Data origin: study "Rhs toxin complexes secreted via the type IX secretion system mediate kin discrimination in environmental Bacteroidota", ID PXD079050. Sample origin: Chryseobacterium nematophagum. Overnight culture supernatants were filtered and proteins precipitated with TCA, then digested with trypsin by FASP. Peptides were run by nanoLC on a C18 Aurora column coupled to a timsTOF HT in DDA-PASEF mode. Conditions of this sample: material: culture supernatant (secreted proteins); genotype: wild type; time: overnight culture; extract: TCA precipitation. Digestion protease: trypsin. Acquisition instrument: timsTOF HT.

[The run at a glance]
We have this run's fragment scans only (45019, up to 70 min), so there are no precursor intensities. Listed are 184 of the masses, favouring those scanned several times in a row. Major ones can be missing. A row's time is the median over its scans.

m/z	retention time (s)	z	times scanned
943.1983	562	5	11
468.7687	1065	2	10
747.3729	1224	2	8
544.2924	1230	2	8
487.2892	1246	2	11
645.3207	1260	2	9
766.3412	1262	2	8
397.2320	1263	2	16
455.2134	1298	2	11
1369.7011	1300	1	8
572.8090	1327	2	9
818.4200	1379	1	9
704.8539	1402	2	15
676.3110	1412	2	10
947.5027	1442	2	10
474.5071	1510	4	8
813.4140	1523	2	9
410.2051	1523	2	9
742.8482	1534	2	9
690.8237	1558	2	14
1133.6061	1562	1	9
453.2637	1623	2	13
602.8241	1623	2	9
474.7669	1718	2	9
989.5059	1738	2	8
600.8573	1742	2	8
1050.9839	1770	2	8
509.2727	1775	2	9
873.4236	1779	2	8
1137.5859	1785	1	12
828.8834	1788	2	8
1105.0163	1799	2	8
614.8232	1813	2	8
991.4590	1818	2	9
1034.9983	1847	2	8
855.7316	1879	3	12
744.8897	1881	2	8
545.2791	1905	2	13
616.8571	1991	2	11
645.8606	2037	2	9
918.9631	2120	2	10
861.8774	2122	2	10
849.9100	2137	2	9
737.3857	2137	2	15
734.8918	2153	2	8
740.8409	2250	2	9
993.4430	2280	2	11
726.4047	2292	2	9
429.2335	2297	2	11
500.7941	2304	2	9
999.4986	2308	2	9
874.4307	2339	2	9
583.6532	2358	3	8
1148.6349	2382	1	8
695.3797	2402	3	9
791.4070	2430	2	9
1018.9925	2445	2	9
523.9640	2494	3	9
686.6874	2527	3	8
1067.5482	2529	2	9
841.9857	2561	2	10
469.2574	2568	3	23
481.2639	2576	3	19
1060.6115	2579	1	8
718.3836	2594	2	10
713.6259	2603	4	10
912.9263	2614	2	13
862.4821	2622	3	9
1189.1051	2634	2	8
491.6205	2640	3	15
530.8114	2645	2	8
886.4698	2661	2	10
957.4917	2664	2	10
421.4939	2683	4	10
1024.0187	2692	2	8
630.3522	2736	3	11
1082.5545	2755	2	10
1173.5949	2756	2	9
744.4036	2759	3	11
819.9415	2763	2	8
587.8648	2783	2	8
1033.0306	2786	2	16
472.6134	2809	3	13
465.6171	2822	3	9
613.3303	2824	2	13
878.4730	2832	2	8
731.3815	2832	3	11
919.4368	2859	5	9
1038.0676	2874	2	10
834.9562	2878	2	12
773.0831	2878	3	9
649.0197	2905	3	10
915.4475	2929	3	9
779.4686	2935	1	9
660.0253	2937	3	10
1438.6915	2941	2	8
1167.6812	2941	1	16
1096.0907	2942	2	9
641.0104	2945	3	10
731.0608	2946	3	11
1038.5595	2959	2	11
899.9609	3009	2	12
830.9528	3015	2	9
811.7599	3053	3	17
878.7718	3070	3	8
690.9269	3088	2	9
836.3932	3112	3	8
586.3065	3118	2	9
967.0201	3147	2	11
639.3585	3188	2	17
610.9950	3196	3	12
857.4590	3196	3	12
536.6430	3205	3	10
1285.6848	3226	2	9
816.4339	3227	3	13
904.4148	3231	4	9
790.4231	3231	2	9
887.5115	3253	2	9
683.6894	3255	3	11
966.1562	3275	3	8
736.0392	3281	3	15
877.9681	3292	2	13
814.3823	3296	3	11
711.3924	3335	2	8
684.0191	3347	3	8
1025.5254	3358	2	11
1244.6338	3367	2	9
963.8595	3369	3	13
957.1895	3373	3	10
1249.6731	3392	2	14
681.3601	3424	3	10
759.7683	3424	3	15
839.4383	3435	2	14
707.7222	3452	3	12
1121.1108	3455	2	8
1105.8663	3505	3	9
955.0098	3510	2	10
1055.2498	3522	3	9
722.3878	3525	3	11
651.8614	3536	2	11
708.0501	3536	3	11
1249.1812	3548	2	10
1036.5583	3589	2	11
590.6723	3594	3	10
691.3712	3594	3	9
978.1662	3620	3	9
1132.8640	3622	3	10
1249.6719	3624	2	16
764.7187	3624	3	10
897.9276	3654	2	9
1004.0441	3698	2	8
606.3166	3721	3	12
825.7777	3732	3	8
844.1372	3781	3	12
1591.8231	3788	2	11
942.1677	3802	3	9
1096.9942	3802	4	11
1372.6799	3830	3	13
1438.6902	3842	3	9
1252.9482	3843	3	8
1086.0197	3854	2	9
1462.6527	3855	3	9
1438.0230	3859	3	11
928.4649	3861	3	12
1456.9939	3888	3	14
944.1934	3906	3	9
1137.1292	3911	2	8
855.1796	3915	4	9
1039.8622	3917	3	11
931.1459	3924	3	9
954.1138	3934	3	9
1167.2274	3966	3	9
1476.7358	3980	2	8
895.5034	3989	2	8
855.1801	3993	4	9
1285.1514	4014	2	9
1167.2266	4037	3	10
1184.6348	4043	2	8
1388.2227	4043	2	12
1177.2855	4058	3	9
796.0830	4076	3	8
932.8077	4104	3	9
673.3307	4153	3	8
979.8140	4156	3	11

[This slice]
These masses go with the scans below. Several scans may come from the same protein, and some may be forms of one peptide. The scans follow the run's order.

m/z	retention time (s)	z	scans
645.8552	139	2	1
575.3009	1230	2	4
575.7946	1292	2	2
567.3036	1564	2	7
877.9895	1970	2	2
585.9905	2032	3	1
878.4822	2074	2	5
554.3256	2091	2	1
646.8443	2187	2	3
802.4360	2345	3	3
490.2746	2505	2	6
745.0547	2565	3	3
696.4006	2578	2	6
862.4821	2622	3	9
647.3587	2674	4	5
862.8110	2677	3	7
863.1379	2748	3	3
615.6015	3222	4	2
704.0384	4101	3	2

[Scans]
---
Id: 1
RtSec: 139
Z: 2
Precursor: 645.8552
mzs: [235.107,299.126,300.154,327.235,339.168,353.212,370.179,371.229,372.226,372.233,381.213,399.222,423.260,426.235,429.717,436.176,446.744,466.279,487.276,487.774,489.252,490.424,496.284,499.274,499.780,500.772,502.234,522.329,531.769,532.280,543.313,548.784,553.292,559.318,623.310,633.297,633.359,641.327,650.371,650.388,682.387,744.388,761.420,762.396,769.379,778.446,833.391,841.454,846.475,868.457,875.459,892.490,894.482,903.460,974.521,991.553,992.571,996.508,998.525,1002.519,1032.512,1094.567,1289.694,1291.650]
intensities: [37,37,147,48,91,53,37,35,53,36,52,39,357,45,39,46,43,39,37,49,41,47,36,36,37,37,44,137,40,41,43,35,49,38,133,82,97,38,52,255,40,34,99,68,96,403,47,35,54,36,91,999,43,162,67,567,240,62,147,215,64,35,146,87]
Candidate: EGIVNQQVYLK [99%]
Source protein: T9SS C-terminal target domain-containing protein (D1632_00030, A0A3M7LGI3)
Labelled peaks:
423.260 → y(3) +YLK
522.329 → y(4) +V
650.388 → y(5) +Q
778.446 → y(6) +Q
892.490 → y(7) +N
446.744 → y(7)++
991.553 → y(8) +V
496.284 → y(8)++
300.154 → b(3) +EGI
399.222 → b(4) +V
641.327 → b(6) +NQ
769.379 → b(7) +Q
868.457 → b(8) +V
633.359 → y(5)-NH3
761.420 → y(6)-NH3
875.459 → y(7)-NH3
974.521 → y(8)-NH3
487.774 → y(8)-NH3++
381.213 → b(4)-H2O
623.310 → b(6)-H2O
371.229 → a(4)

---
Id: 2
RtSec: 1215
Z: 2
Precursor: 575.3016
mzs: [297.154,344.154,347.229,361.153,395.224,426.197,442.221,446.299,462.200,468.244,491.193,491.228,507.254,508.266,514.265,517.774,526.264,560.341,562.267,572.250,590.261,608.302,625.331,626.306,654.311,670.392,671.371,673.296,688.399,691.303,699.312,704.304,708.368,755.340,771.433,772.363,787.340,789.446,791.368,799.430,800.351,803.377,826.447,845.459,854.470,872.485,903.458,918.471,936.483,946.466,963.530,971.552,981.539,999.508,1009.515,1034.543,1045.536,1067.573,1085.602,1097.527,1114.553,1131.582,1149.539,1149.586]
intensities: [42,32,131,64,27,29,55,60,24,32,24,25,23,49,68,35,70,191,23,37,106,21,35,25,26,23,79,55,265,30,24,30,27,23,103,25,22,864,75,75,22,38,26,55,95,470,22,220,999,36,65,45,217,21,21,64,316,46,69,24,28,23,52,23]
Candidate: NVM[Oxidation]TQNVTVK [99%]
Source protein: T9SS C-terminal target domain-containing protein (D1632_00030, A0A3M7LGI3)
Labelled peaks:
347.229 → y(3) +TVK
446.299 → y(4) +V
560.341 → y(5) +N
688.399 → y(6) +Q
789.446 → y(7) +T
395.224 → y(7)++
936.483 → y(8) +M[Oxidation]
361.153 → b(3) +NVM[Oxidation]
462.200 → b(4) +T
590.261 → b(5) +Q
704.304 → b(6) +N
803.377 → b(7) +V
670.392 → y(6)-H2O
671.371 → y(6)-NH3
771.433 → y(7)-H2O
872.485 → y(8)-CH4SO
918.471 → y(8)-H2O
971.552 → y(9)-CH4SO
297.154 → b(3)-CH4SO
526.264 → b(5)-CH4SO
572.250 → b(5)-H2O
562.267 → a(5)
344.154 → internal-TQN
491.193 → internal-M[Oxidation]TQN

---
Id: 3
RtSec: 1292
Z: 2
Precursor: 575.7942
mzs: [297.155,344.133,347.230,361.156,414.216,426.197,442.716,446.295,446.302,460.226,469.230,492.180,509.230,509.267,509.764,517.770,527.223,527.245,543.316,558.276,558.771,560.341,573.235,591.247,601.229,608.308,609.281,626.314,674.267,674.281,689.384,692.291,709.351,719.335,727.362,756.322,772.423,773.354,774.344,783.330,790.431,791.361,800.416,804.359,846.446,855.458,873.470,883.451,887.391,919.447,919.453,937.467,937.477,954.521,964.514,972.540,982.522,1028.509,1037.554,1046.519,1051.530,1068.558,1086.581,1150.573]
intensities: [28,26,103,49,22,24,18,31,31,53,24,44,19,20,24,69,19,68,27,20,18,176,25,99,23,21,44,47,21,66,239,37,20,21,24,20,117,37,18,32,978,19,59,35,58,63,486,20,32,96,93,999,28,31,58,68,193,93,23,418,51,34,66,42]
Against scan 2, the neutral mass is about 0.99 Da heavier. The peaks in common include that scan's b(3), y(3), y(4) and y(5). Shifted by that mass: that scan's b(5) to 591.247, b(7) to 804.359, y(6) to 689.384, y(7) to 790.431, y(8) to 937.467.
Candidate: NVM[Oxidation]TQ[Deamidated]NVTVK [99%]
Source protein: T9SS C-terminal target domain-containing protein (D1632_00030, A0A3M7LGI3)
Labelled peaks:
347.230 → y(3) +TVK
446.295 → y(4) +V
560.341 → y(5) +N
689.384 → y(6) +Q[Deamidated]
790.431 → y(7) +T
937.467 → y(8) +M[Oxidation]
469.230 → y(8)++
361.156 → b(3) +NVM[Oxidation]
591.247 → b(5) +TQ[Deamidated]
804.359 → b(7) +NV
543.316 → y(5)-NH3
772.423 → y(7)-H2O
873.470 → y(8)-CH4SO
919.453 → y(8)-H2O
460.226 → y(8)-H2O++
972.540 → y(9)-CH4SO
509.764 → y(9)-H2O++
297.155 → b(3)-CH4SO
344.133 → b(3)-NH3
527.245 → b(5)-CH4SO
573.235 → b(5)-H2O
887.391 → b(8)-H2O
1150.573 → prec
492.180 → internal-M[Oxidation]TQ[Deamidated]N

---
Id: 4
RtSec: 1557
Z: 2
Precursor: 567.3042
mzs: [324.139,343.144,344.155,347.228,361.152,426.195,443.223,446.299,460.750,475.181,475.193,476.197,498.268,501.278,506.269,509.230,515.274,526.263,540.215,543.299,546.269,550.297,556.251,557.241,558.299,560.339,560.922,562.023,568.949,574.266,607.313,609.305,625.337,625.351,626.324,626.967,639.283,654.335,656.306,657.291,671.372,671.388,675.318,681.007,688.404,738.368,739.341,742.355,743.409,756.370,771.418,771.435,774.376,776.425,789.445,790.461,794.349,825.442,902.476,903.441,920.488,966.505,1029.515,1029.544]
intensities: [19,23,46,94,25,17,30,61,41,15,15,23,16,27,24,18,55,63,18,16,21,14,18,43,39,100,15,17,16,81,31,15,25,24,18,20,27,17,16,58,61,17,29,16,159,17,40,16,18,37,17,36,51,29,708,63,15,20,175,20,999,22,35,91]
Relative to scan 2, the neutral mass is about 15.99 Da lighter. Recurring here: scan 2's y(3), y(4), y(5), y(6) and y(7). Moved by the same mass: that scan's b(5) to 574.266, y(8) to 920.488.
Candidate: NVMTQNVTVK [99%]
Source protein: T9SS C-terminal target domain-containing protein (D1632_00030, A0A3M7LGI3)
Labelled peaks:
347.228 → y(3) +TVK
446.299 → y(4) +V
560.339 → y(5) +N
688.404 → y(6) +Q
789.445 → y(7) +T
920.488 → y(8) +M
460.750 → y(8)++
574.266 → b(5)
671.372 → y(6)-NH3
771.435 → y(7)-H2O
902.476 → y(8)-H2O
501.278 → y(9)-H2O++
556.251 → b(5)-H2O
557.241 → b(5)-NH3
546.269 → a(5)
558.299 → prec-H2O++
343.144 → internal-MTQ-H2O
344.155 → internal-TQN
361.152 → internal-MTQ
443.223 → internal-TQNV

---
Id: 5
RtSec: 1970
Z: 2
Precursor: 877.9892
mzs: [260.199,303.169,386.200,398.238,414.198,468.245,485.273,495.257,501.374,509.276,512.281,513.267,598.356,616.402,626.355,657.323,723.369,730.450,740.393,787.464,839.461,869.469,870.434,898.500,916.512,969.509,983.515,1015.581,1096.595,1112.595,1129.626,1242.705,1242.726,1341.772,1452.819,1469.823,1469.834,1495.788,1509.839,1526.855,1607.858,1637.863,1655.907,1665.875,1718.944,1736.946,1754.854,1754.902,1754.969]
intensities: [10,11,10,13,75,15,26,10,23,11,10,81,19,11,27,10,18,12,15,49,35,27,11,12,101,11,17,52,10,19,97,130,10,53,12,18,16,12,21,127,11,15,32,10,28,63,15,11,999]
Candidate: VEGQVINVEGNDKILK [99%]
Source protein: T9SS C-terminal target domain-containing protein (D1632_00030, A0A3M7LGI3)
Labelled peaks:
260.199 → y(2) +LK
501.374 → y(4) +KI
616.402 → y(5) +D
730.450 → y(6) +N
787.464 → y(7) +G
916.512 → y(8) +E
1015.581 → y(9) +V
1129.626 → y(10) +N
1242.705 → y(11) +I
1341.772 → y(12) +V
1469.834 → y(13) +Q
1526.855 → y(14) +G
1655.907 → y(15) +E
414.198 → b(4)
513.267 → b(5) +V
626.355 → b(6) +I
740.393 → b(7) +N
839.461 → b(8) +V
1495.788 → b(14)
898.500 → y(8)-H2O
1112.595 → y(10)-NH3
1452.819 → y(13)-NH3
1509.839 → y(14)-NH3
495.257 → b(5)-H2O
723.369 → b(7)-NH3
485.273 → a(5)
598.356 → a(6)
869.469 → prec-NH3++
1754.969 → prec
398.238 → internal-GQVI

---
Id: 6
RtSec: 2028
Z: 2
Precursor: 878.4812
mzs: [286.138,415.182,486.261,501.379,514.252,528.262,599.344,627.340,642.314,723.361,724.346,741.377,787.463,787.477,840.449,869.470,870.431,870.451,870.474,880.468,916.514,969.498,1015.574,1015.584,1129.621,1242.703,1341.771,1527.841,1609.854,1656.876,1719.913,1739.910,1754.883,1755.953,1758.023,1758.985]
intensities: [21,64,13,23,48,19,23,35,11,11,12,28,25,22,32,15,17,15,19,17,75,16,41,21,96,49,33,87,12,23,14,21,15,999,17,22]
Relative to scan 5, this peptide measures about 0.98 Da heavier. Shared peaks include scan 5's y(4), y(7), y(8), y(9), y(10), y(11) and y(12). Shifted by that mass: that scan's b(4) to 415.182, b(5) to 514.252, b(6) to 627.340, b(7) to 741.377, b(8) to 840.449.
Candidate: VEGQ[Deamidated]VINVEGNDKILK [99%]
Source protein: T9SS C-terminal target domain-containing protein (D1632_00030, A0A3M7LGI3)
Labelled peaks:
501.379 → y(4)
787.463 → y(7) +GND
916.514 → y(8) +E
1015.574 → y(9) +V
1129.621 → y(10) +N
1242.703 → y(11) +I
1341.771 → y(12) +V
1527.841 → y(14) +GQ[Deamidated]
1656.876 → y(15) +E
286.138 → b(3) +VEG
415.182 → b(4) +Q[Deamidated]
514.252 → b(5) +V
627.340 → b(6) +I
741.377 → b(7) +N
840.449 → b(8) +V
969.498 → b(9) +E
1609.854 → b(15)
723.361 → b(7)-H2O
724.346 → b(7)-NH3
599.344 → a(6)
869.470 → prec-H2O++
1755.953 → prec

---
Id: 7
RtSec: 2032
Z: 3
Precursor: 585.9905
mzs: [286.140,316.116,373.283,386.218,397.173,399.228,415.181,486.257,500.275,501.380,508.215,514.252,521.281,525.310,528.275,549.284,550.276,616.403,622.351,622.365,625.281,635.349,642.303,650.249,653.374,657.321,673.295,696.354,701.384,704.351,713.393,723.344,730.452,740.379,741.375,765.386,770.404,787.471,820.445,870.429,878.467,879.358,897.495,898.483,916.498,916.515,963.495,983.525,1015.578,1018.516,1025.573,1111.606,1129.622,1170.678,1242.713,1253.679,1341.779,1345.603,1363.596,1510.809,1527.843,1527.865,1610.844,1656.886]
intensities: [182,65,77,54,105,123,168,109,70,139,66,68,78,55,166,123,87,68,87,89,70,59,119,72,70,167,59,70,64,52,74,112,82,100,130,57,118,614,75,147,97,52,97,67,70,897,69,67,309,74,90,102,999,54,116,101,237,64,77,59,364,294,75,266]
Same neutral mass as scan 6, at another charge and at about the same time. Shared peaks include scan 6's y(7), y(8), y(9), y(10), y(11), y(12), y(14) and y(15).
Candidate: VEGQ[Deamidated]VINVEGNDKILK [98%]
Source protein: T9SS C-terminal target domain-containing protein (D1632_00030, A0A3M7LGI3)
Labelled peaks:
373.283 → y(3) +ILK
501.380 → y(4) +K
616.403 → y(5) +D
730.452 → y(6) +N
787.471 → y(7) +G
916.515 → y(8) +E
1015.578 → y(9) +V
1129.622 → y(10) +N
1242.713 → y(11) +I
1341.779 → y(12) +V
1527.843 → y(14) +GQ[Deamidated]
1656.886 → y(15) +E
286.140 → b(3) +VEG
415.181 → b(4) +Q[Deamidated]
514.252 → b(5) +V
741.375 → b(7) +IN
1111.606 → y(10)-H2O
1510.809 → y(14)-NH3
820.445 → y(15)-NH3++
397.173 → b(4)-H2O
740.379 → b(14)-NH3++
486.257 → a(5)
316.116 → internal-EGQ[Deamidated]
399.228 → internal-GQ[Deamidated]VI

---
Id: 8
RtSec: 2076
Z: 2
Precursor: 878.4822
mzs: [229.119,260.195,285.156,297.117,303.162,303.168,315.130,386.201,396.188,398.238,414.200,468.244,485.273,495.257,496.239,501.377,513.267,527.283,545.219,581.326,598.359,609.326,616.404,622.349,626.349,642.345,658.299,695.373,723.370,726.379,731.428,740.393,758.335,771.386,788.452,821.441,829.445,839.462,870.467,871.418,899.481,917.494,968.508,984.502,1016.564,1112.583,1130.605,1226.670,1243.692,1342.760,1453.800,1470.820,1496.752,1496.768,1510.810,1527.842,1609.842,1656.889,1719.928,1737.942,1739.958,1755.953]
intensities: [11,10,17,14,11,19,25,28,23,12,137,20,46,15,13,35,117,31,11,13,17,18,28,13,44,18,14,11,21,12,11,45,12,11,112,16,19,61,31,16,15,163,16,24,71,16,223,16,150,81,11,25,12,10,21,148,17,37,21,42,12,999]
The same neutral mass as scan 7, at another charge. A modification may sit on another residue here, which would move the fragments between the two sites. The peaks in common include scan 7's y(4), y(5), y(14) and y(15).
Candidate: VEGQVINVEGN[Deamidated]DKILK [99%]
Source protein: T9SS C-terminal target domain-containing protein (D1632_00030, A0A3M7LGI3)
Labelled peaks:
260.195 → y(2) +LK
501.377 → y(4) +KI
616.404 → y(5) +D
731.428 → y(6) +N[Deamidated]
788.452 → y(7) +G
917.494 → y(8) +E
1016.564 → y(9) +V
1130.605 → y(10) +N
1243.692 → y(11) +I
622.349 → y(11)++
1342.760 → y(12) +V
1470.820 → y(13) +Q
1527.842 → y(14) +G
1656.889 → y(15) +E
229.119 → b(2) +VE
414.200 → b(4) +GQ
513.267 → b(5) +V
626.349 → b(6) +I
740.393 → b(7) +N
839.462 → b(8) +V
968.508 → b(9) +E
1496.752 → b(14)
1609.842 → b(15) +L
899.481 → y(8)-H2O
1226.670 → y(11)-NH3
1453.800 → y(13)-NH3
1510.810 → y(14)-NH3
396.188 → b(4)-H2O
495.257 → b(5)-H2O
496.239 → b(5)-NH3
609.326 → b(6)-NH3
723.370 → b(7)-NH3
386.201 → a(4)
485.273 → a(5)
598.359 → a(6)
1755.953 → prec
285.156 → internal-GQV
315.130 → internal-EGQ
398.238 → internal-GQVI

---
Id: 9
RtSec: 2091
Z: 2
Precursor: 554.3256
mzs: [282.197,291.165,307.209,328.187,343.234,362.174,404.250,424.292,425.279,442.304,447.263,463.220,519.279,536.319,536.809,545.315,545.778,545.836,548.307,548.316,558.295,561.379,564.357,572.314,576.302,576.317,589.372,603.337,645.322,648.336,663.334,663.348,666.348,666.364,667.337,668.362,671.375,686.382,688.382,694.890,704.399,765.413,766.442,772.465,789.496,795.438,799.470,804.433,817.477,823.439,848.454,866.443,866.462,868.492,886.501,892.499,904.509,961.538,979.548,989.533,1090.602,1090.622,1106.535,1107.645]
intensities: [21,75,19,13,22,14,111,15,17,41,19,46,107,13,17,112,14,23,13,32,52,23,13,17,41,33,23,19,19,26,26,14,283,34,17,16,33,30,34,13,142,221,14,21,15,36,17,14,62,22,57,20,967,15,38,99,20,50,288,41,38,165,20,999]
Candidate: KLTVFDISGK [99%]
Source protein: T9SS C-terminal target domain-containing protein (D1632_00030, A0A3M7LGI3)
Labelled peaks:
291.165 → y(3) +SGK
404.250 → y(4) +I
519.279 → y(5) +D
666.348 → y(6) +F
765.413 → y(7) +V
866.462 → y(8) +T
979.548 → y(9) +L
343.234 → b(3) +KLT
442.304 → b(4) +V
589.372 → b(5) +F
704.399 → b(6) +D
817.477 → b(7) +I
904.509 → b(8) +S
961.538 → b(9) +G
648.336 → y(6)-H2O
848.454 → y(8)-H2O
424.292 → b(4)-H2O
425.279 → b(4)-NH3
686.382 → b(6)-H2O
799.470 → b(7)-H2O
886.501 → b(8)-H2O
561.379 → a(5)
545.315 → prec-H2O++
1107.645 → prec
362.174 → internal-VFD
463.220 → internal-TVFD

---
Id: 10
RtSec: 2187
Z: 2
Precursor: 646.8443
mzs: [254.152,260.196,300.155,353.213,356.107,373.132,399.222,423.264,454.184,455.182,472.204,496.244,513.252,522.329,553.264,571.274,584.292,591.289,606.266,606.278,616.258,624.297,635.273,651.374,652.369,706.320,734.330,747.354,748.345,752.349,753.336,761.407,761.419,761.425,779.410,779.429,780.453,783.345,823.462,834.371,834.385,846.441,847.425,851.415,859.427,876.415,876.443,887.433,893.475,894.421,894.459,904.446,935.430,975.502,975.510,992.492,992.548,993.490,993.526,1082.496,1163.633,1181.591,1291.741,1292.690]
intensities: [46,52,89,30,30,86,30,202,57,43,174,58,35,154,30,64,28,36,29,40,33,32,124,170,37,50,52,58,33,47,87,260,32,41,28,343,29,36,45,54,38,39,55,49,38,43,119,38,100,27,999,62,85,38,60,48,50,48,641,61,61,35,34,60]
Against scan 1, the neutral mass is about 1.98 Da heavier. Shared peaks include that scan's b(3), b(4), y(3) and y(4). Moved by the same mass: scan 1's y(7) to 894.459, y(8) to 993.526.
Candidate: EGIVN[Deamidated]QQ[Deamidated]VYLK [98%]
Source protein: T9SS C-terminal target domain-containing protein (D1632_00030, A0A3M7LGI3)
Labelled peaks:
260.196 → y(2) +LK
423.264 → y(3) +Y
522.329 → y(4) +V
651.374 → y(5) +Q[Deamidated]
779.429 → y(6) +Q
894.459 → y(7) +N[Deamidated]
993.526 → y(8) +V
1163.633 → y(10) +GI
300.155 → b(3) +EGI
399.222 → b(4) +V
496.244 → b(5)-H2O
624.297 → b(6)-H2O
753.336 → b(7)-H2O
373.132 → internal-N[Deamidated]QQ[Deamidated]
472.204 → internal-VN[Deamidated]QQ[Deamidated]

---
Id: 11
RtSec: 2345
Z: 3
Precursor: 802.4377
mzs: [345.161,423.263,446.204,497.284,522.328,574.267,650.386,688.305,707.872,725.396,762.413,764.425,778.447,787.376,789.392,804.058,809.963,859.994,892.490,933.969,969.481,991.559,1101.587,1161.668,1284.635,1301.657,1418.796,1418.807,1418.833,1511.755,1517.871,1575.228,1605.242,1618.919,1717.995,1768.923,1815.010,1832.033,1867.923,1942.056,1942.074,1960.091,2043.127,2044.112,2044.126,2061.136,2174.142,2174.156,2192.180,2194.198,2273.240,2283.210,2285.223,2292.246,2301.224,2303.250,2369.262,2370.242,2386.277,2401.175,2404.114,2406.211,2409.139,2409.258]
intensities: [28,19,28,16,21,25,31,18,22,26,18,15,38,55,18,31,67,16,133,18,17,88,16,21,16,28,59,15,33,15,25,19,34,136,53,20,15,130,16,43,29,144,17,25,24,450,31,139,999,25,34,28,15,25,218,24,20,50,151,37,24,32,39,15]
Against scan 1, the neutral mass is about 1114.60 Da heavier. Shared peaks include scan 1's y(3), y(4), y(5), y(6), y(7) and y(8).
Candidate: NVMTQNVTVKEGIVNQQVYLK [99%]
Source protein: T9SS C-terminal target domain-containing protein (D1632_00030, A0A3M7LGI3)
Labelled peaks:
423.263 → y(3) +YLK
522.328 → y(4) +V
650.386 → y(5) +Q
778.447 → y(6) +Q
892.490 → y(7) +N
991.559 → y(8) +V
1161.668 → y(10) +GI
1418.796 → y(12) +KE
1517.871 → y(13) +V
1618.919 → y(14) +T
809.963 → y(14)++
1717.995 → y(15) +V
1832.033 → y(16) +N
1960.091 → y(17) +Q
2061.136 → y(18) +T
2192.180 → y(19) +M
764.425 → y(20)+++ +V
345.161 → b(3) +NVM
446.204 → b(4) +T
574.267 → b(5) +Q
688.305 → b(6) +N
787.376 → b(7) +V
1301.657 → b(12)
707.872 → b(13)++ +I
1815.010 → y(16)-NH3
1942.074 → y(17)-H2O
2043.127 → y(18)-H2O
2044.112 → y(18)-NH3
2174.156 → y(19)-H2O
2273.240 → y(20)-H2O
969.481 → b(9)-H2O
1284.635 → b(12)-NH3
933.969 → b(17)-NH3++
2044.126 → y(18)-H2O M+1

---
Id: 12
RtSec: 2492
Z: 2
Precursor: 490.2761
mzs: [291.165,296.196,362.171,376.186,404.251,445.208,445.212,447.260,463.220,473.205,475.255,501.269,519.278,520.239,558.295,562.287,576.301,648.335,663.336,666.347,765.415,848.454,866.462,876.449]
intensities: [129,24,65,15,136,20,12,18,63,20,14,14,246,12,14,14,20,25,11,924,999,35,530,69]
Compared with scan 9, this peptide measures about 128.10 Da lighter. The peaks in common include scan 9's y(3), y(4), y(5), y(6), y(7) and y(8). Moved by the same mass: scan 9's b(6) to 576.301 (b(5) here).
Candidate: LTVFDISGK [99%]
Source protein: T9SS C-terminal target domain-containing protein (D1632_00030, A0A3M7LGI3)
Labelled peaks:
291.165 → y(3) +SGK
404.251 → y(4) +I
519.278 → y(5) +D
666.347 → y(6) +F
765.415 → y(7) +V
866.462 → y(8) +T
576.301 → b(5)
501.269 → y(5)-H2O
648.335 → y(6)-H2O
848.454 → y(8)-H2O
296.196 → b(3)-H2O
558.295 → b(5)-H2O
362.171 → internal-VFD
376.186 → internal-FDI
463.220 → internal-TVFD
475.255 → internal-VFDI

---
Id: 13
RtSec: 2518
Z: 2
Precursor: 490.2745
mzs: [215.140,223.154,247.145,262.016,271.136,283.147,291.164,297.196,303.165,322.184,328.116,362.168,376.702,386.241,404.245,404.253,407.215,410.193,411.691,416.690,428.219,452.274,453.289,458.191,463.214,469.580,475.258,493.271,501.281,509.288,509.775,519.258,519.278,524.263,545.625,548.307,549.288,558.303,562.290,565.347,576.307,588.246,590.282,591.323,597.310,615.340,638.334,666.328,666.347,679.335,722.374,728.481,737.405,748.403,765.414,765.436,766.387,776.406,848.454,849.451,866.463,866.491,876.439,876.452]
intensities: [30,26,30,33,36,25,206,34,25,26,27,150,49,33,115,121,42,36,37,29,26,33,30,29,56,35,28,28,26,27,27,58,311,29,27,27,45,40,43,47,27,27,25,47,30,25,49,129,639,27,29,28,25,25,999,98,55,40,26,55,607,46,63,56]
Same precursor as scan 12 and at about the same time. Recurring here: scan 12's b(5), y(3), y(4), y(5), y(6), y(7) and y(8).
Candidate: LTVFDISGK [99%]
Source protein: T9SS C-terminal target domain-containing protein (D1632_00030, A0A3M7LGI3)
Labelled peaks:
291.164 → y(3) +SGK
404.253 → y(4) +I
519.278 → y(5) +D
666.347 → y(6) +F
765.414 → y(7) +V
866.463 → y(8) +T
215.140 → b(2) +LT
576.307 → b(5) +VFD
776.406 → b(7) +IS
386.241 → y(4)-H2O
848.454 → y(8)-H2O
849.451 → y(8)-NH3
558.303 → b(5)-H2O
548.307 → a(5)
247.145 → internal-VF
475.258 → internal-VFDI

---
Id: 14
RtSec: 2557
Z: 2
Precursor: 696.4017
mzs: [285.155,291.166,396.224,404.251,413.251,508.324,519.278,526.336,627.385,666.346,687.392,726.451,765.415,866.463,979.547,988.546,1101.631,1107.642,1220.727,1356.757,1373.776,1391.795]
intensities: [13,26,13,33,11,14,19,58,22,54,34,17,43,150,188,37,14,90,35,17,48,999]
Relative to scan 9, the neutral mass is about 284.15 Da heavier. Shared peaks include that scan's y(3), y(4), y(5), y(6), y(7), y(8) and y(9). Shifted by that mass: that scan's b(3) to 627.385 (b(6) here), b(4) to 726.451 (b(7) here), b(6) to 988.546 (b(9) here), b(7) to 1101.631 (b(10) here).
Candidate: GNLKLTVFDISGK [99%]
Source protein: T9SS C-terminal target domain-containing protein (D1632_00030, A0A3M7LGI3)
Labelled peaks:
291.166 → y(3) +SGK
404.251 → y(4) +I
519.278 → y(5) +D
666.346 → y(6) +F
765.415 → y(7) +V
866.463 → y(8) +T
979.547 → y(9) +L
1107.642 → y(10) +K
1220.727 → y(11) +L
285.155 → b(3) +GNL
413.251 → b(4) +K
526.336 → b(5) +L
627.385 → b(6) +T
726.451 → b(7) +V
988.546 → b(9) +FD
1101.631 → b(10) +I
396.224 → b(4)-NH3
508.324 → b(5)-H2O
687.392 → prec-H2O++
1391.795 → prec

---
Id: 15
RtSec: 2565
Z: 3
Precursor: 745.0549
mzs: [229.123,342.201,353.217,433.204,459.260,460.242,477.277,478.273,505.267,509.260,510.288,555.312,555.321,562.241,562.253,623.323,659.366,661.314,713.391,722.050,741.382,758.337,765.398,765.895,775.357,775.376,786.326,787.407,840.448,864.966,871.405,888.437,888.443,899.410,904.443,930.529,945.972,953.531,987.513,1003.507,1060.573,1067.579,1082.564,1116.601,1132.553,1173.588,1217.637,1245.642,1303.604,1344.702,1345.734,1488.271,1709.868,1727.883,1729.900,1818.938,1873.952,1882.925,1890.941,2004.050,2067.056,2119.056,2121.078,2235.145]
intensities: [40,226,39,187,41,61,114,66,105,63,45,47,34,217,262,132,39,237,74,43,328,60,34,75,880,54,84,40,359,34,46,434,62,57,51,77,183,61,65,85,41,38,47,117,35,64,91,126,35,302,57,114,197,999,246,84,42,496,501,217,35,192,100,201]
Candidate: LDIYPTKVEGQ[Deamidated]VINVEGNDK at M+1 [90%]
Source protein: T9SS C-terminal target domain-containing protein (D1632_00030, A0A3M7LGI3)
Labelled peaks:
433.204 → y(4)
562.241 → y(5) +E
661.314 → y(6) +V
775.357 → y(7) +N
888.443 → y(8) +I
987.513 → y(9) +V
1173.588 → y(11) +GQ[Deamidated]
765.398 → y(14)++ +KVE
1727.883 → y(16) +PT
1890.941 → y(17) +Y
945.972 → y(17)++
2004.050 → y(18) +I
2119.056 → y(19) +D
229.123 → b(2) +LD
342.201 → b(3) +I
505.267 → b(4) +Y
930.529 → b(8)
1116.601 → b(10) +EG
1245.642 → b(11) +Q[Deamidated]
623.323 → b(11)++
1344.702 → b(12) +V
758.337 → y(7)-NH3
871.405 → y(8)-NH3
1709.868 → y(16)-H2O
1873.952 → y(17)-NH3
1217.637 → a(11)
555.312 → internal-PTKVE
765.895 → y(14)++ M+1

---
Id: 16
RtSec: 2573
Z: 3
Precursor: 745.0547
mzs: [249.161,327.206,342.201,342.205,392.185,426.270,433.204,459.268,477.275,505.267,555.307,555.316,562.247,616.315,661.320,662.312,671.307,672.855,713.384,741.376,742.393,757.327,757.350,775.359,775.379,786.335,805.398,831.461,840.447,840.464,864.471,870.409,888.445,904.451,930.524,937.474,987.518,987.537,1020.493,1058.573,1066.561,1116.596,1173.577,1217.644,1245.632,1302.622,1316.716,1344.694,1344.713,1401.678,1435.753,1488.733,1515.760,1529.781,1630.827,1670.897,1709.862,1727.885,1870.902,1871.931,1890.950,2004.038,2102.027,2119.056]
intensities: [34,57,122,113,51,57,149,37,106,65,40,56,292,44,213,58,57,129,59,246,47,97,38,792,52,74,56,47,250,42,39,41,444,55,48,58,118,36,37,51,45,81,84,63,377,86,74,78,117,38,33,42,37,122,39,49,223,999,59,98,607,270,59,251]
Candidate: LDIYPTKVEGQ[Deamidated]VINVEGNDK at M+1 [90%]
Source protein: T9SS C-terminal target domain-containing protein (D1632_00030, A0A3M7LGI3)
Labelled peaks:
433.204 → y(4)
562.247 → y(5) +E
661.320 → y(6) +V
775.359 → y(7) +N
888.445 → y(8) +I
987.518 → y(9) +V
1173.577 → y(11) +GQ[Deamidated]
1302.622 → y(12) +E
1401.678 → y(13) +V
1529.781 → y(14) +K
1630.827 → y(15) +T
1727.885 → y(16) +P
1890.950 → y(17) +Y
2004.038 → y(18) +I
2119.056 → y(19) +D
342.201 → b(3) +LDI
505.267 → b(4) +Y
831.461 → b(7) +PTK
930.524 → b(8) +V
1116.596 → b(10) +EG
1245.632 → b(11) +Q[Deamidated]
1344.713 → b(12) +V
672.855 → b(12)++
1670.897 → b(15) +INV
757.350 → y(7)-H2O
1709.862 → y(16)-H2O
937.474 → y(17)-NH3++
2102.027 → y(19)-NH3
1217.644 → a(11)
1316.716 → a(12)
327.206 → internal-PTK
392.185 → internal-DIY
426.270 → internal-PTKV
555.316 → internal-PTKVE

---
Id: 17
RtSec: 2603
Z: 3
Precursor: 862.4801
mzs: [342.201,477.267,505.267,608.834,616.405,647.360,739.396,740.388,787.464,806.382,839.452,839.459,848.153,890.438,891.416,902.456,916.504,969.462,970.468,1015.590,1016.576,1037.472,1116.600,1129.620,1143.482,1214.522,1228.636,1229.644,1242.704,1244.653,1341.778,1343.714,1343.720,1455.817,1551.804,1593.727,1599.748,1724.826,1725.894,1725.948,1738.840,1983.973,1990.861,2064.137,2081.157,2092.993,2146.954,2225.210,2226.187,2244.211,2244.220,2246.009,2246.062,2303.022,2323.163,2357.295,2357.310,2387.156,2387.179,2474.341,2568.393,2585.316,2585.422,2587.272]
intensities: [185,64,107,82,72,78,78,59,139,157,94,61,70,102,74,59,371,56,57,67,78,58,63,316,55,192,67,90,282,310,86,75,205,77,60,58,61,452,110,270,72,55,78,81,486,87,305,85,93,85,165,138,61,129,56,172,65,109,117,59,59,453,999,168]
Against scan 5, this peptide measures about 830.45 Da heavier. The peaks in common include scan 5's y(5), y(7), y(8), y(9), y(10), y(11) and y(12). Moved by the same mass: that scan's b(4) to 1244.653 (b(11) here), b(5) to 1343.720 (b(12) here), y(14) to 2357.310 (y(21) here).
Candidate: LDIYPTKVEGQVINVEGNDKILK [99%]
Source protein: T9SS C-terminal target domain-containing protein (D1632_00030, A0A3M7LGI3)
Labelled peaks:
616.405 → y(5)
787.464 → y(7) +GN
916.504 → y(8) +E
1015.590 → y(9) +V
1129.620 → y(10) +N
1242.704 → y(11) +I
1341.778 → y(12) +V
2081.157 → y(19)
2244.220 → y(20) +Y
2357.310 → y(21) +I
342.201 → b(3) +LDI
505.267 → b(4) +Y
1116.600 → b(10)
1244.653 → b(11) +Q
1343.720 → b(12) +V
2064.137 → y(19)-NH3
2226.187 → y(20)-H2O
477.267 → a(4)
2585.422 → prec

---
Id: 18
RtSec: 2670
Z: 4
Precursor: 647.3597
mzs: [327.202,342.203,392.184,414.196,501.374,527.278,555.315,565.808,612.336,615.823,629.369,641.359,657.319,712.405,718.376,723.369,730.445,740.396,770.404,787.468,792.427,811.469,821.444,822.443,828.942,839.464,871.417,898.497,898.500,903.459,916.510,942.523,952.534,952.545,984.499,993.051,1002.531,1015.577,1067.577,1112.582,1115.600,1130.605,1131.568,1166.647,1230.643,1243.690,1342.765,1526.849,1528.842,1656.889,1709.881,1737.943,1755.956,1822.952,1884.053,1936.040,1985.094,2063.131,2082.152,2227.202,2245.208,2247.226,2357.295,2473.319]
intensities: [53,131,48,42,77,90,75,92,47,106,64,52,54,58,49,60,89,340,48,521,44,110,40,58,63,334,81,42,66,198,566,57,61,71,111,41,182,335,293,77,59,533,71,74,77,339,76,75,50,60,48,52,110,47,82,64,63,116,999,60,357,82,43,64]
Relative to scan 17, the neutral mass is about 0.99 Da heavier. Shared peaks include that scan's b(3), y(7), y(8) and y(9). Shifted by that mass: that scan's y(10) to 1130.605, y(11) to 1243.690, y(12) to 1342.765, y(19) to 2082.152, y(20) to 2245.208.
Candidate: LDIYPTKVEGQVIN[Deamidated]VEGNDKILK [99%]
Source protein: T9SS C-terminal target domain-containing protein (D1632_00030, A0A3M7LGI3)
Labelled peaks:
501.374 → y(4)
730.445 → y(6) +ND
787.468 → y(7) +G
916.510 → y(8) +E
1015.577 → y(9) +V
1130.605 → y(10) +N[Deamidated]
565.808 → y(10)++
1243.690 → y(11) +I
1342.765 → y(12) +V
1656.889 → y(15) +EGQ
828.942 → y(15)++
1755.956 → y(16) +V
1884.053 → y(17) +K
942.523 → y(17)++
1985.094 → y(18) +T
993.051 → y(18)++
2082.152 → y(19) +P
2245.208 → y(20) +Y
2473.319 → y(22) +DI
342.203 → b(3) +LDI
898.500 → y(8)-H2O
1112.582 → y(10)-H2O
1737.943 → y(16)-H2O
2227.202 → y(20)-H2O
327.202 → internal-PTK
392.184 → internal-DIY
414.196 → internal-VEGQ
555.315 → internal-PTKVE
612.336 → internal-PTKVEG

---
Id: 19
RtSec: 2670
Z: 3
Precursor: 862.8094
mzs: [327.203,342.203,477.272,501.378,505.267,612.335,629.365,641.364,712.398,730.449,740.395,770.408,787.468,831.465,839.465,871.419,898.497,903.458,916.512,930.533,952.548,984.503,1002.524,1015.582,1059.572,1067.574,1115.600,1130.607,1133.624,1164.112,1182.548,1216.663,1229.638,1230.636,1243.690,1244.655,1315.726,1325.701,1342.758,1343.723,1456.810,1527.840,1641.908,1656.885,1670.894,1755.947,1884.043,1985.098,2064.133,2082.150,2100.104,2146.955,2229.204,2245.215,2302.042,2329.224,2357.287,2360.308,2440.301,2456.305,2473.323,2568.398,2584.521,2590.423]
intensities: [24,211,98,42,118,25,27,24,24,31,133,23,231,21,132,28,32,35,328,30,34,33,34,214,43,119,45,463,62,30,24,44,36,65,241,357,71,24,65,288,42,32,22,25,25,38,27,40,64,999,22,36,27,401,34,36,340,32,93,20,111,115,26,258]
Same neutral mass as scan 18, in a different charge state and at about the same time. Shared peaks include scan 18's y(12), y(15), y(16), y(17), y(18), y(19), y(20) and y(22).
Candidate: LDIYPTKVEGQVIN[Deamidated]VEGNDKILK [99%]
Source protein: T9SS C-terminal target domain-containing protein (D1632_00030, A0A3M7LGI3)
Labelled peaks:
501.378 → y(4)
730.449 → y(6) +ND
787.468 → y(7) +G
916.512 → y(8) +E
1015.582 → y(9) +V
1130.607 → y(10) +N[Deamidated]
1243.690 → y(11) +I
1342.758 → y(12) +V
1527.840 → y(14) +GQ
1656.885 → y(15) +E
1755.947 → y(16) +V
1884.043 → y(17) +K
1985.098 → y(18) +T
2082.150 → y(19) +P
2245.215 → y(20) +Y
2473.323 → y(22) +DI
342.203 → b(3) +LDI
505.267 → b(4) +Y
831.465 → b(7) +PTK
930.533 → b(8) +V
1059.572 → b(9) +E
1244.655 → b(11) +GQ
1343.723 → b(12) +V
1456.810 → b(13) +I
1670.894 → b(15) +N[Deamidated]V
1164.112 → b(21)++
2440.301 → b(22) +L
898.497 → y(8)-H2O
2064.133 → y(19)-H2O
2456.305 → y(22)-NH3
1325.701 → b(12)-H2O
477.272 → a(4)
1216.663 → a(11)
1315.726 → a(12)
327.203 → internal-PTK
612.335 → internal-PTKVEG

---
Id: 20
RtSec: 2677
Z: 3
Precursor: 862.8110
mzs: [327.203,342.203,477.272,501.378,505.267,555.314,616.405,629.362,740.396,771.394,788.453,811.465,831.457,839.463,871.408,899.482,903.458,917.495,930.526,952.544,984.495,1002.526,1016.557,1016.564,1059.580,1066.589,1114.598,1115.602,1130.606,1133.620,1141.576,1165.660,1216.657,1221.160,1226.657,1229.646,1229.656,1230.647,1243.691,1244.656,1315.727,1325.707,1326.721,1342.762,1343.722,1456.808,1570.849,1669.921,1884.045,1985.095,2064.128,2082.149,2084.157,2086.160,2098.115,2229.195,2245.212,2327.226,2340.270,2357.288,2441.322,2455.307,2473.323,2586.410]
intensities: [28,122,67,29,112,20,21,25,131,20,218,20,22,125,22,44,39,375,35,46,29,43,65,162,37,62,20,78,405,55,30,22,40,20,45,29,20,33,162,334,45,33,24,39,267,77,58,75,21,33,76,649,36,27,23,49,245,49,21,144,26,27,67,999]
The same neutral mass as scan 18, at another charge and at about the same time. A modification may sit on another residue here, which would move the fragments between the two sites. Shared peaks include that scan's y(10), y(11), y(12), y(17), y(18), y(19), y(20) and y(22).
Candidate: LDIYPTKVEGQVINVEGN[Deamidated]DKILK [90%]
Source protein: T9SS C-terminal target domain-containing protein (D1632_00030, A0A3M7LGI3)
Labelled peaks:
501.378 → y(4)
616.405 → y(5) +D
788.453 → y(7) +GN[Deamidated]
917.495 → y(8) +E
1016.564 → y(9) +V
1130.606 → y(10) +N
1243.691 → y(11) +I
1342.762 → y(12) +V
1884.045 → y(17)
1985.095 → y(18) +T
2082.149 → y(19) +P
2245.212 → y(20) +Y
2473.323 → y(22) +DI
342.203 → b(3) +LDI
505.267 → b(4) +Y
831.457 → b(7) +PTK
930.526 → b(8) +V
1059.580 → b(9) +E
1244.656 → b(11) +GQ
1343.722 → b(12) +V
1456.808 → b(13) +I
1570.849 → b(14) +N
1669.921 → b(15) +V
2327.226 → b(21)
899.482 → y(8)-H2O
2064.128 → y(19)-H2O
1114.598 → y(20)-NH3++
2340.270 → y(21)-H2O
2455.307 → y(22)-H2O
1325.707 → b(12)-H2O
477.272 → a(4)
1216.657 → a(11)
1315.727 → a(12)
2586.410 → prec
327.203 → internal-PTK
555.314 → internal-PTKVE
1326.721 → b(12)-H2O M+1

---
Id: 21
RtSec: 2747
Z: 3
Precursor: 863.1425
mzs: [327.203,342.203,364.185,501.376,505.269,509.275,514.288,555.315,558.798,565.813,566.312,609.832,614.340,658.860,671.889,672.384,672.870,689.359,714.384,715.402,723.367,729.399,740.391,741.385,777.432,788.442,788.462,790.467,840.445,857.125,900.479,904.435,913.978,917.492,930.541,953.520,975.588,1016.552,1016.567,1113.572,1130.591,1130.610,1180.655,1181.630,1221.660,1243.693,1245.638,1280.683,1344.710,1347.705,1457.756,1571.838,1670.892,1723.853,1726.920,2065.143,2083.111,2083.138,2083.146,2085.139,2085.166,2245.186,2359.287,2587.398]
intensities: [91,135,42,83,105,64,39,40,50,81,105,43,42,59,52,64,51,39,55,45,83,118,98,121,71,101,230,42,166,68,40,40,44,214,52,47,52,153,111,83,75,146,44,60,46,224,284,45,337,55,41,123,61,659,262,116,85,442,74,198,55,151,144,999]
Compared with scan 20, this peptide measures about 0.99 Da heavier. The peaks in common include scan 20's b(4), b(8), y(4), y(7), y(8), y(9), y(10) and y(11). Moved by the same mass: scan 20's b(11) to 1245.638, b(12) to 1344.710, b(14) to 1571.838, b(15) to 1670.892, y(19) to 2083.138.
Candidate: LDIYPTKVEGQ[Deamidated]VINVEGN[Deamidated]DKILK [98%]
Source protein: T9SS C-terminal target domain-containing protein (D1632_00030, A0A3M7LGI3)
Labelled peaks:
501.376 → y(4)
788.442 → y(7) +GN[Deamidated]D
917.492 → y(8) +E
1016.567 → y(9) +V
1130.610 → y(10) +N
565.813 → y(10)++
1243.693 → y(11) +I
671.889 → y(12)++ +V
2083.138 → y(19)
2359.287 → y(21) +IY
342.203 → b(3) +LDI
505.269 → b(4) +Y
930.541 → b(8)
558.798 → b(10)++ +EG
1245.638 → b(11) +Q[Deamidated]
1344.710 → b(12) +V
729.399 → b(13)++ +I
1571.838 → b(14) +N
1670.892 → b(15) +V
900.479 → b(16)++ +E
1113.572 → y(10)-NH3
2065.143 → y(19)-H2O
857.125 → prec-H2O+++
2587.398 → prec
327.203 → internal-PTK
555.315 → internal-PTKVE
566.312 → y(10)++ M+1

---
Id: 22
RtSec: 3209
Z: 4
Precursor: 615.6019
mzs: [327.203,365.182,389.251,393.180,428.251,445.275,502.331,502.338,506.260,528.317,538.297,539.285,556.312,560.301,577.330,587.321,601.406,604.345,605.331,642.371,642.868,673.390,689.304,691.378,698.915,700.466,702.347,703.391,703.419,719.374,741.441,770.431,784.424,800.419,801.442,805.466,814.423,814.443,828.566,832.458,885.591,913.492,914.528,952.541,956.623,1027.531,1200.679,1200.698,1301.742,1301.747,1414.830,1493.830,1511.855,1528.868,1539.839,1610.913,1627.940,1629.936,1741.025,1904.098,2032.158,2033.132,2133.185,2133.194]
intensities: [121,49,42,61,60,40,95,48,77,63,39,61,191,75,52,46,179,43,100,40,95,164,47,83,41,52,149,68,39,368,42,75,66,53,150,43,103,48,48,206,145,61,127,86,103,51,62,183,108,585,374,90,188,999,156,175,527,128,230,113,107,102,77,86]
Candidate: NLVTGAYLVNITDEAGKVVLNKK [99%]
Source protein: T9SS C-terminal target domain-containing protein (D1632_00030, A0A3M7LGI3)
Labelled peaks:
389.251 → y(3) +NKK
502.338 → y(4) +L
601.406 → y(5) +V
700.466 → y(6) +V
828.566 → y(7) +K
885.591 → y(8) +G
956.623 → y(9) +A
1200.698 → y(11) +DE
1301.742 → y(12) +T
1414.830 → y(13) +I
1528.868 → y(14) +N
1627.940 → y(15) +V
1741.025 → y(16) +L
1904.098 → y(17) +Y
952.541 → y(17)++
2032.158 → y(19) +GA
2133.194 → y(20) +T
327.203 → b(3) +NLV
428.251 → b(4) +T
556.312 → b(6) +GA
719.374 → b(7) +Y
832.458 → b(8) +L
642.371 → y(12)-H2O++
642.868 → y(12)-NH3++
698.915 → y(13)-H2O++
1511.855 → y(14)-NH3
1610.913 → y(15)-NH3
805.466 → y(15)-H2O++
538.297 → b(6)-H2O
539.285 → b(6)-NH3
702.347 → b(7)-NH3
814.443 → b(8)-H2O
528.317 → a(6)
691.378 → a(7)
393.180 → internal-TGAY

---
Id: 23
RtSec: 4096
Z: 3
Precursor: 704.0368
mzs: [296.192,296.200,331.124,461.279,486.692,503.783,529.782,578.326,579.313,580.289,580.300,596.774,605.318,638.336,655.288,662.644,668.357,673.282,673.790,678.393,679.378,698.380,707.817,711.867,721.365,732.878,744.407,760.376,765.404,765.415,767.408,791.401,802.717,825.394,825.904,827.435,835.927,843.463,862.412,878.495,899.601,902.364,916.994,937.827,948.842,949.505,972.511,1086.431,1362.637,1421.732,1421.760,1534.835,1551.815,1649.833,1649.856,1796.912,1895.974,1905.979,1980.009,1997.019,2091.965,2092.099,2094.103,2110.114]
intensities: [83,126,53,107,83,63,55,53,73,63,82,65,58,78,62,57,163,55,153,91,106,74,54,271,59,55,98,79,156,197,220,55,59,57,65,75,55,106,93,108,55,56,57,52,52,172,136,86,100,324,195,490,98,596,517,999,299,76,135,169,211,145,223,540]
Compared with scan 12, this peptide measures about 1130.55 Da heavier. Moved by the same mass: scan 12's y(3) to 1421.732 (y(13) here), y(4) to 1534.835 (y(14) here), y(5) to 1649.856 (y(15) here), y(6) to 1796.912 (y(16) here), y(7) to 1895.974 (y(17) here).
Candidate: LTVFDISGKNVM[Oxidation]TQNVTVK [85%]
Source protein: T9SS C-terminal target domain-containing protein (D1632_00030, A0A3M7LGI3)
Labelled peaks:
1421.732 → y(13)
1534.835 → y(14) +I
1649.856 → y(15) +D
1796.912 → y(16) +F
1895.974 → y(17) +V
1997.019 → y(18) +T
461.279 → b(4)
711.867 → b(13)++
1980.009 → y(18)-NH3
296.200 → b(3)-H2O
529.782 → b(10)-NH3++
579.313 → b(11)-NH3++
698.380 → prec-NH3+++
2110.114 → prec

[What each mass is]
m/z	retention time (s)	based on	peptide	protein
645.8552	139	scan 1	EGIVNQQVYLK	T9SS C-terminal target domain-containing protein (A0A3M7LGI3)
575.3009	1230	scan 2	NVM[Oxidation]TQNVTVK	T9SS C-terminal target domain-containing protein (A0A3M7LGI3)
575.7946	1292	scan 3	NVM[Oxidation]TQ[Deamidated]NVTVK	T9SS C-terminal target domain-containing protein (A0A3M7LGI3)
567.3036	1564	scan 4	NVMTQNVTVK	T9SS C-terminal target domain-containing protein (A0A3M7LGI3)
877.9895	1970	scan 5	VEGQVINVEGNDKILK	T9SS C-terminal target domain-containing protein (A0A3M7LGI3)
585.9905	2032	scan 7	VEGQ[Deamidated]VINVEGNDKILK	T9SS C-terminal target domain-containing protein (A0A3M7LGI3)
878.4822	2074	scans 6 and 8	VEGQVINVEGN[Deamidated]DKILK	T9SS C-terminal target domain-containing protein (A0A3M7LGI3)
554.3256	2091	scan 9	KLTVFDISGK	T9SS C-terminal target domain-containing protein (A0A3M7LGI3)
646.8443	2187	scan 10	EGIVN[Deamidated]QQ[Deamidated]VYLK	T9SS C-terminal target domain-containing protein (A0A3M7LGI3)
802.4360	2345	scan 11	NVMTQNVTVKEGIVNQQVYLK	T9SS C-terminal target domain-containing protein (A0A3M7LGI3)
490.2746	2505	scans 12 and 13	LTVFDISGK	T9SS C-terminal target domain-containing protein (A0A3M7LGI3)
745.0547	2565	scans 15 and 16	LDIYPTKVEGQ[Deamidated]VINVEGNDK at M+1	T9SS C-terminal target domain-containing protein (A0A3M7LGI3)
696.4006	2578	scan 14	GNLKLTVFDISGK	T9SS C-terminal target domain-containing protein (A0A3M7LGI3)
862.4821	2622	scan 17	LDIYPTKVEGQVINVEGNDKILK	T9SS C-terminal target domain-containing protein (A0A3M7LGI3)
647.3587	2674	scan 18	LDIYPTKVEGQVIN[Deamidated]VEGNDKILK	T9SS C-terminal target domain-containing protein (A0A3M7LGI3)
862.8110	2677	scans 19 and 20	LDIYPTKVEGQVIN[Deamidated]VEGNDKILK	T9SS C-terminal target domain-containing protein (A0A3M7LGI3)
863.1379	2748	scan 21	LDIYPTKVEGQ[Deamidated]VINVEGN[Deamidated]DKILK	T9SS C-terminal target domain-containing protein (A0A3M7LGI3)
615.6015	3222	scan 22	NLVTGAYLVNITDEAGKVVLNKK	T9SS C-terminal target domain-containing protein (A0A3M7LGI3)
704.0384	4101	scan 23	LTVFDISGKNVM[Oxidation]TQNVTVK	T9SS C-terminal target domain-containing protein (A0A3M7LGI3)

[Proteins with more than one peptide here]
- Scans 1, 2, 3, 4, 5, 6, 7, 8, 9, 10, 11, 12, 13, 14, 15, 16, 17, 18, 19, 20, 21, 22 and 23: 11 peptides of T9SS C-terminal target domain-containing protein (D1632_00030, A0A3M7LGI3). These scans cover residues 304-383 of its 388 residues.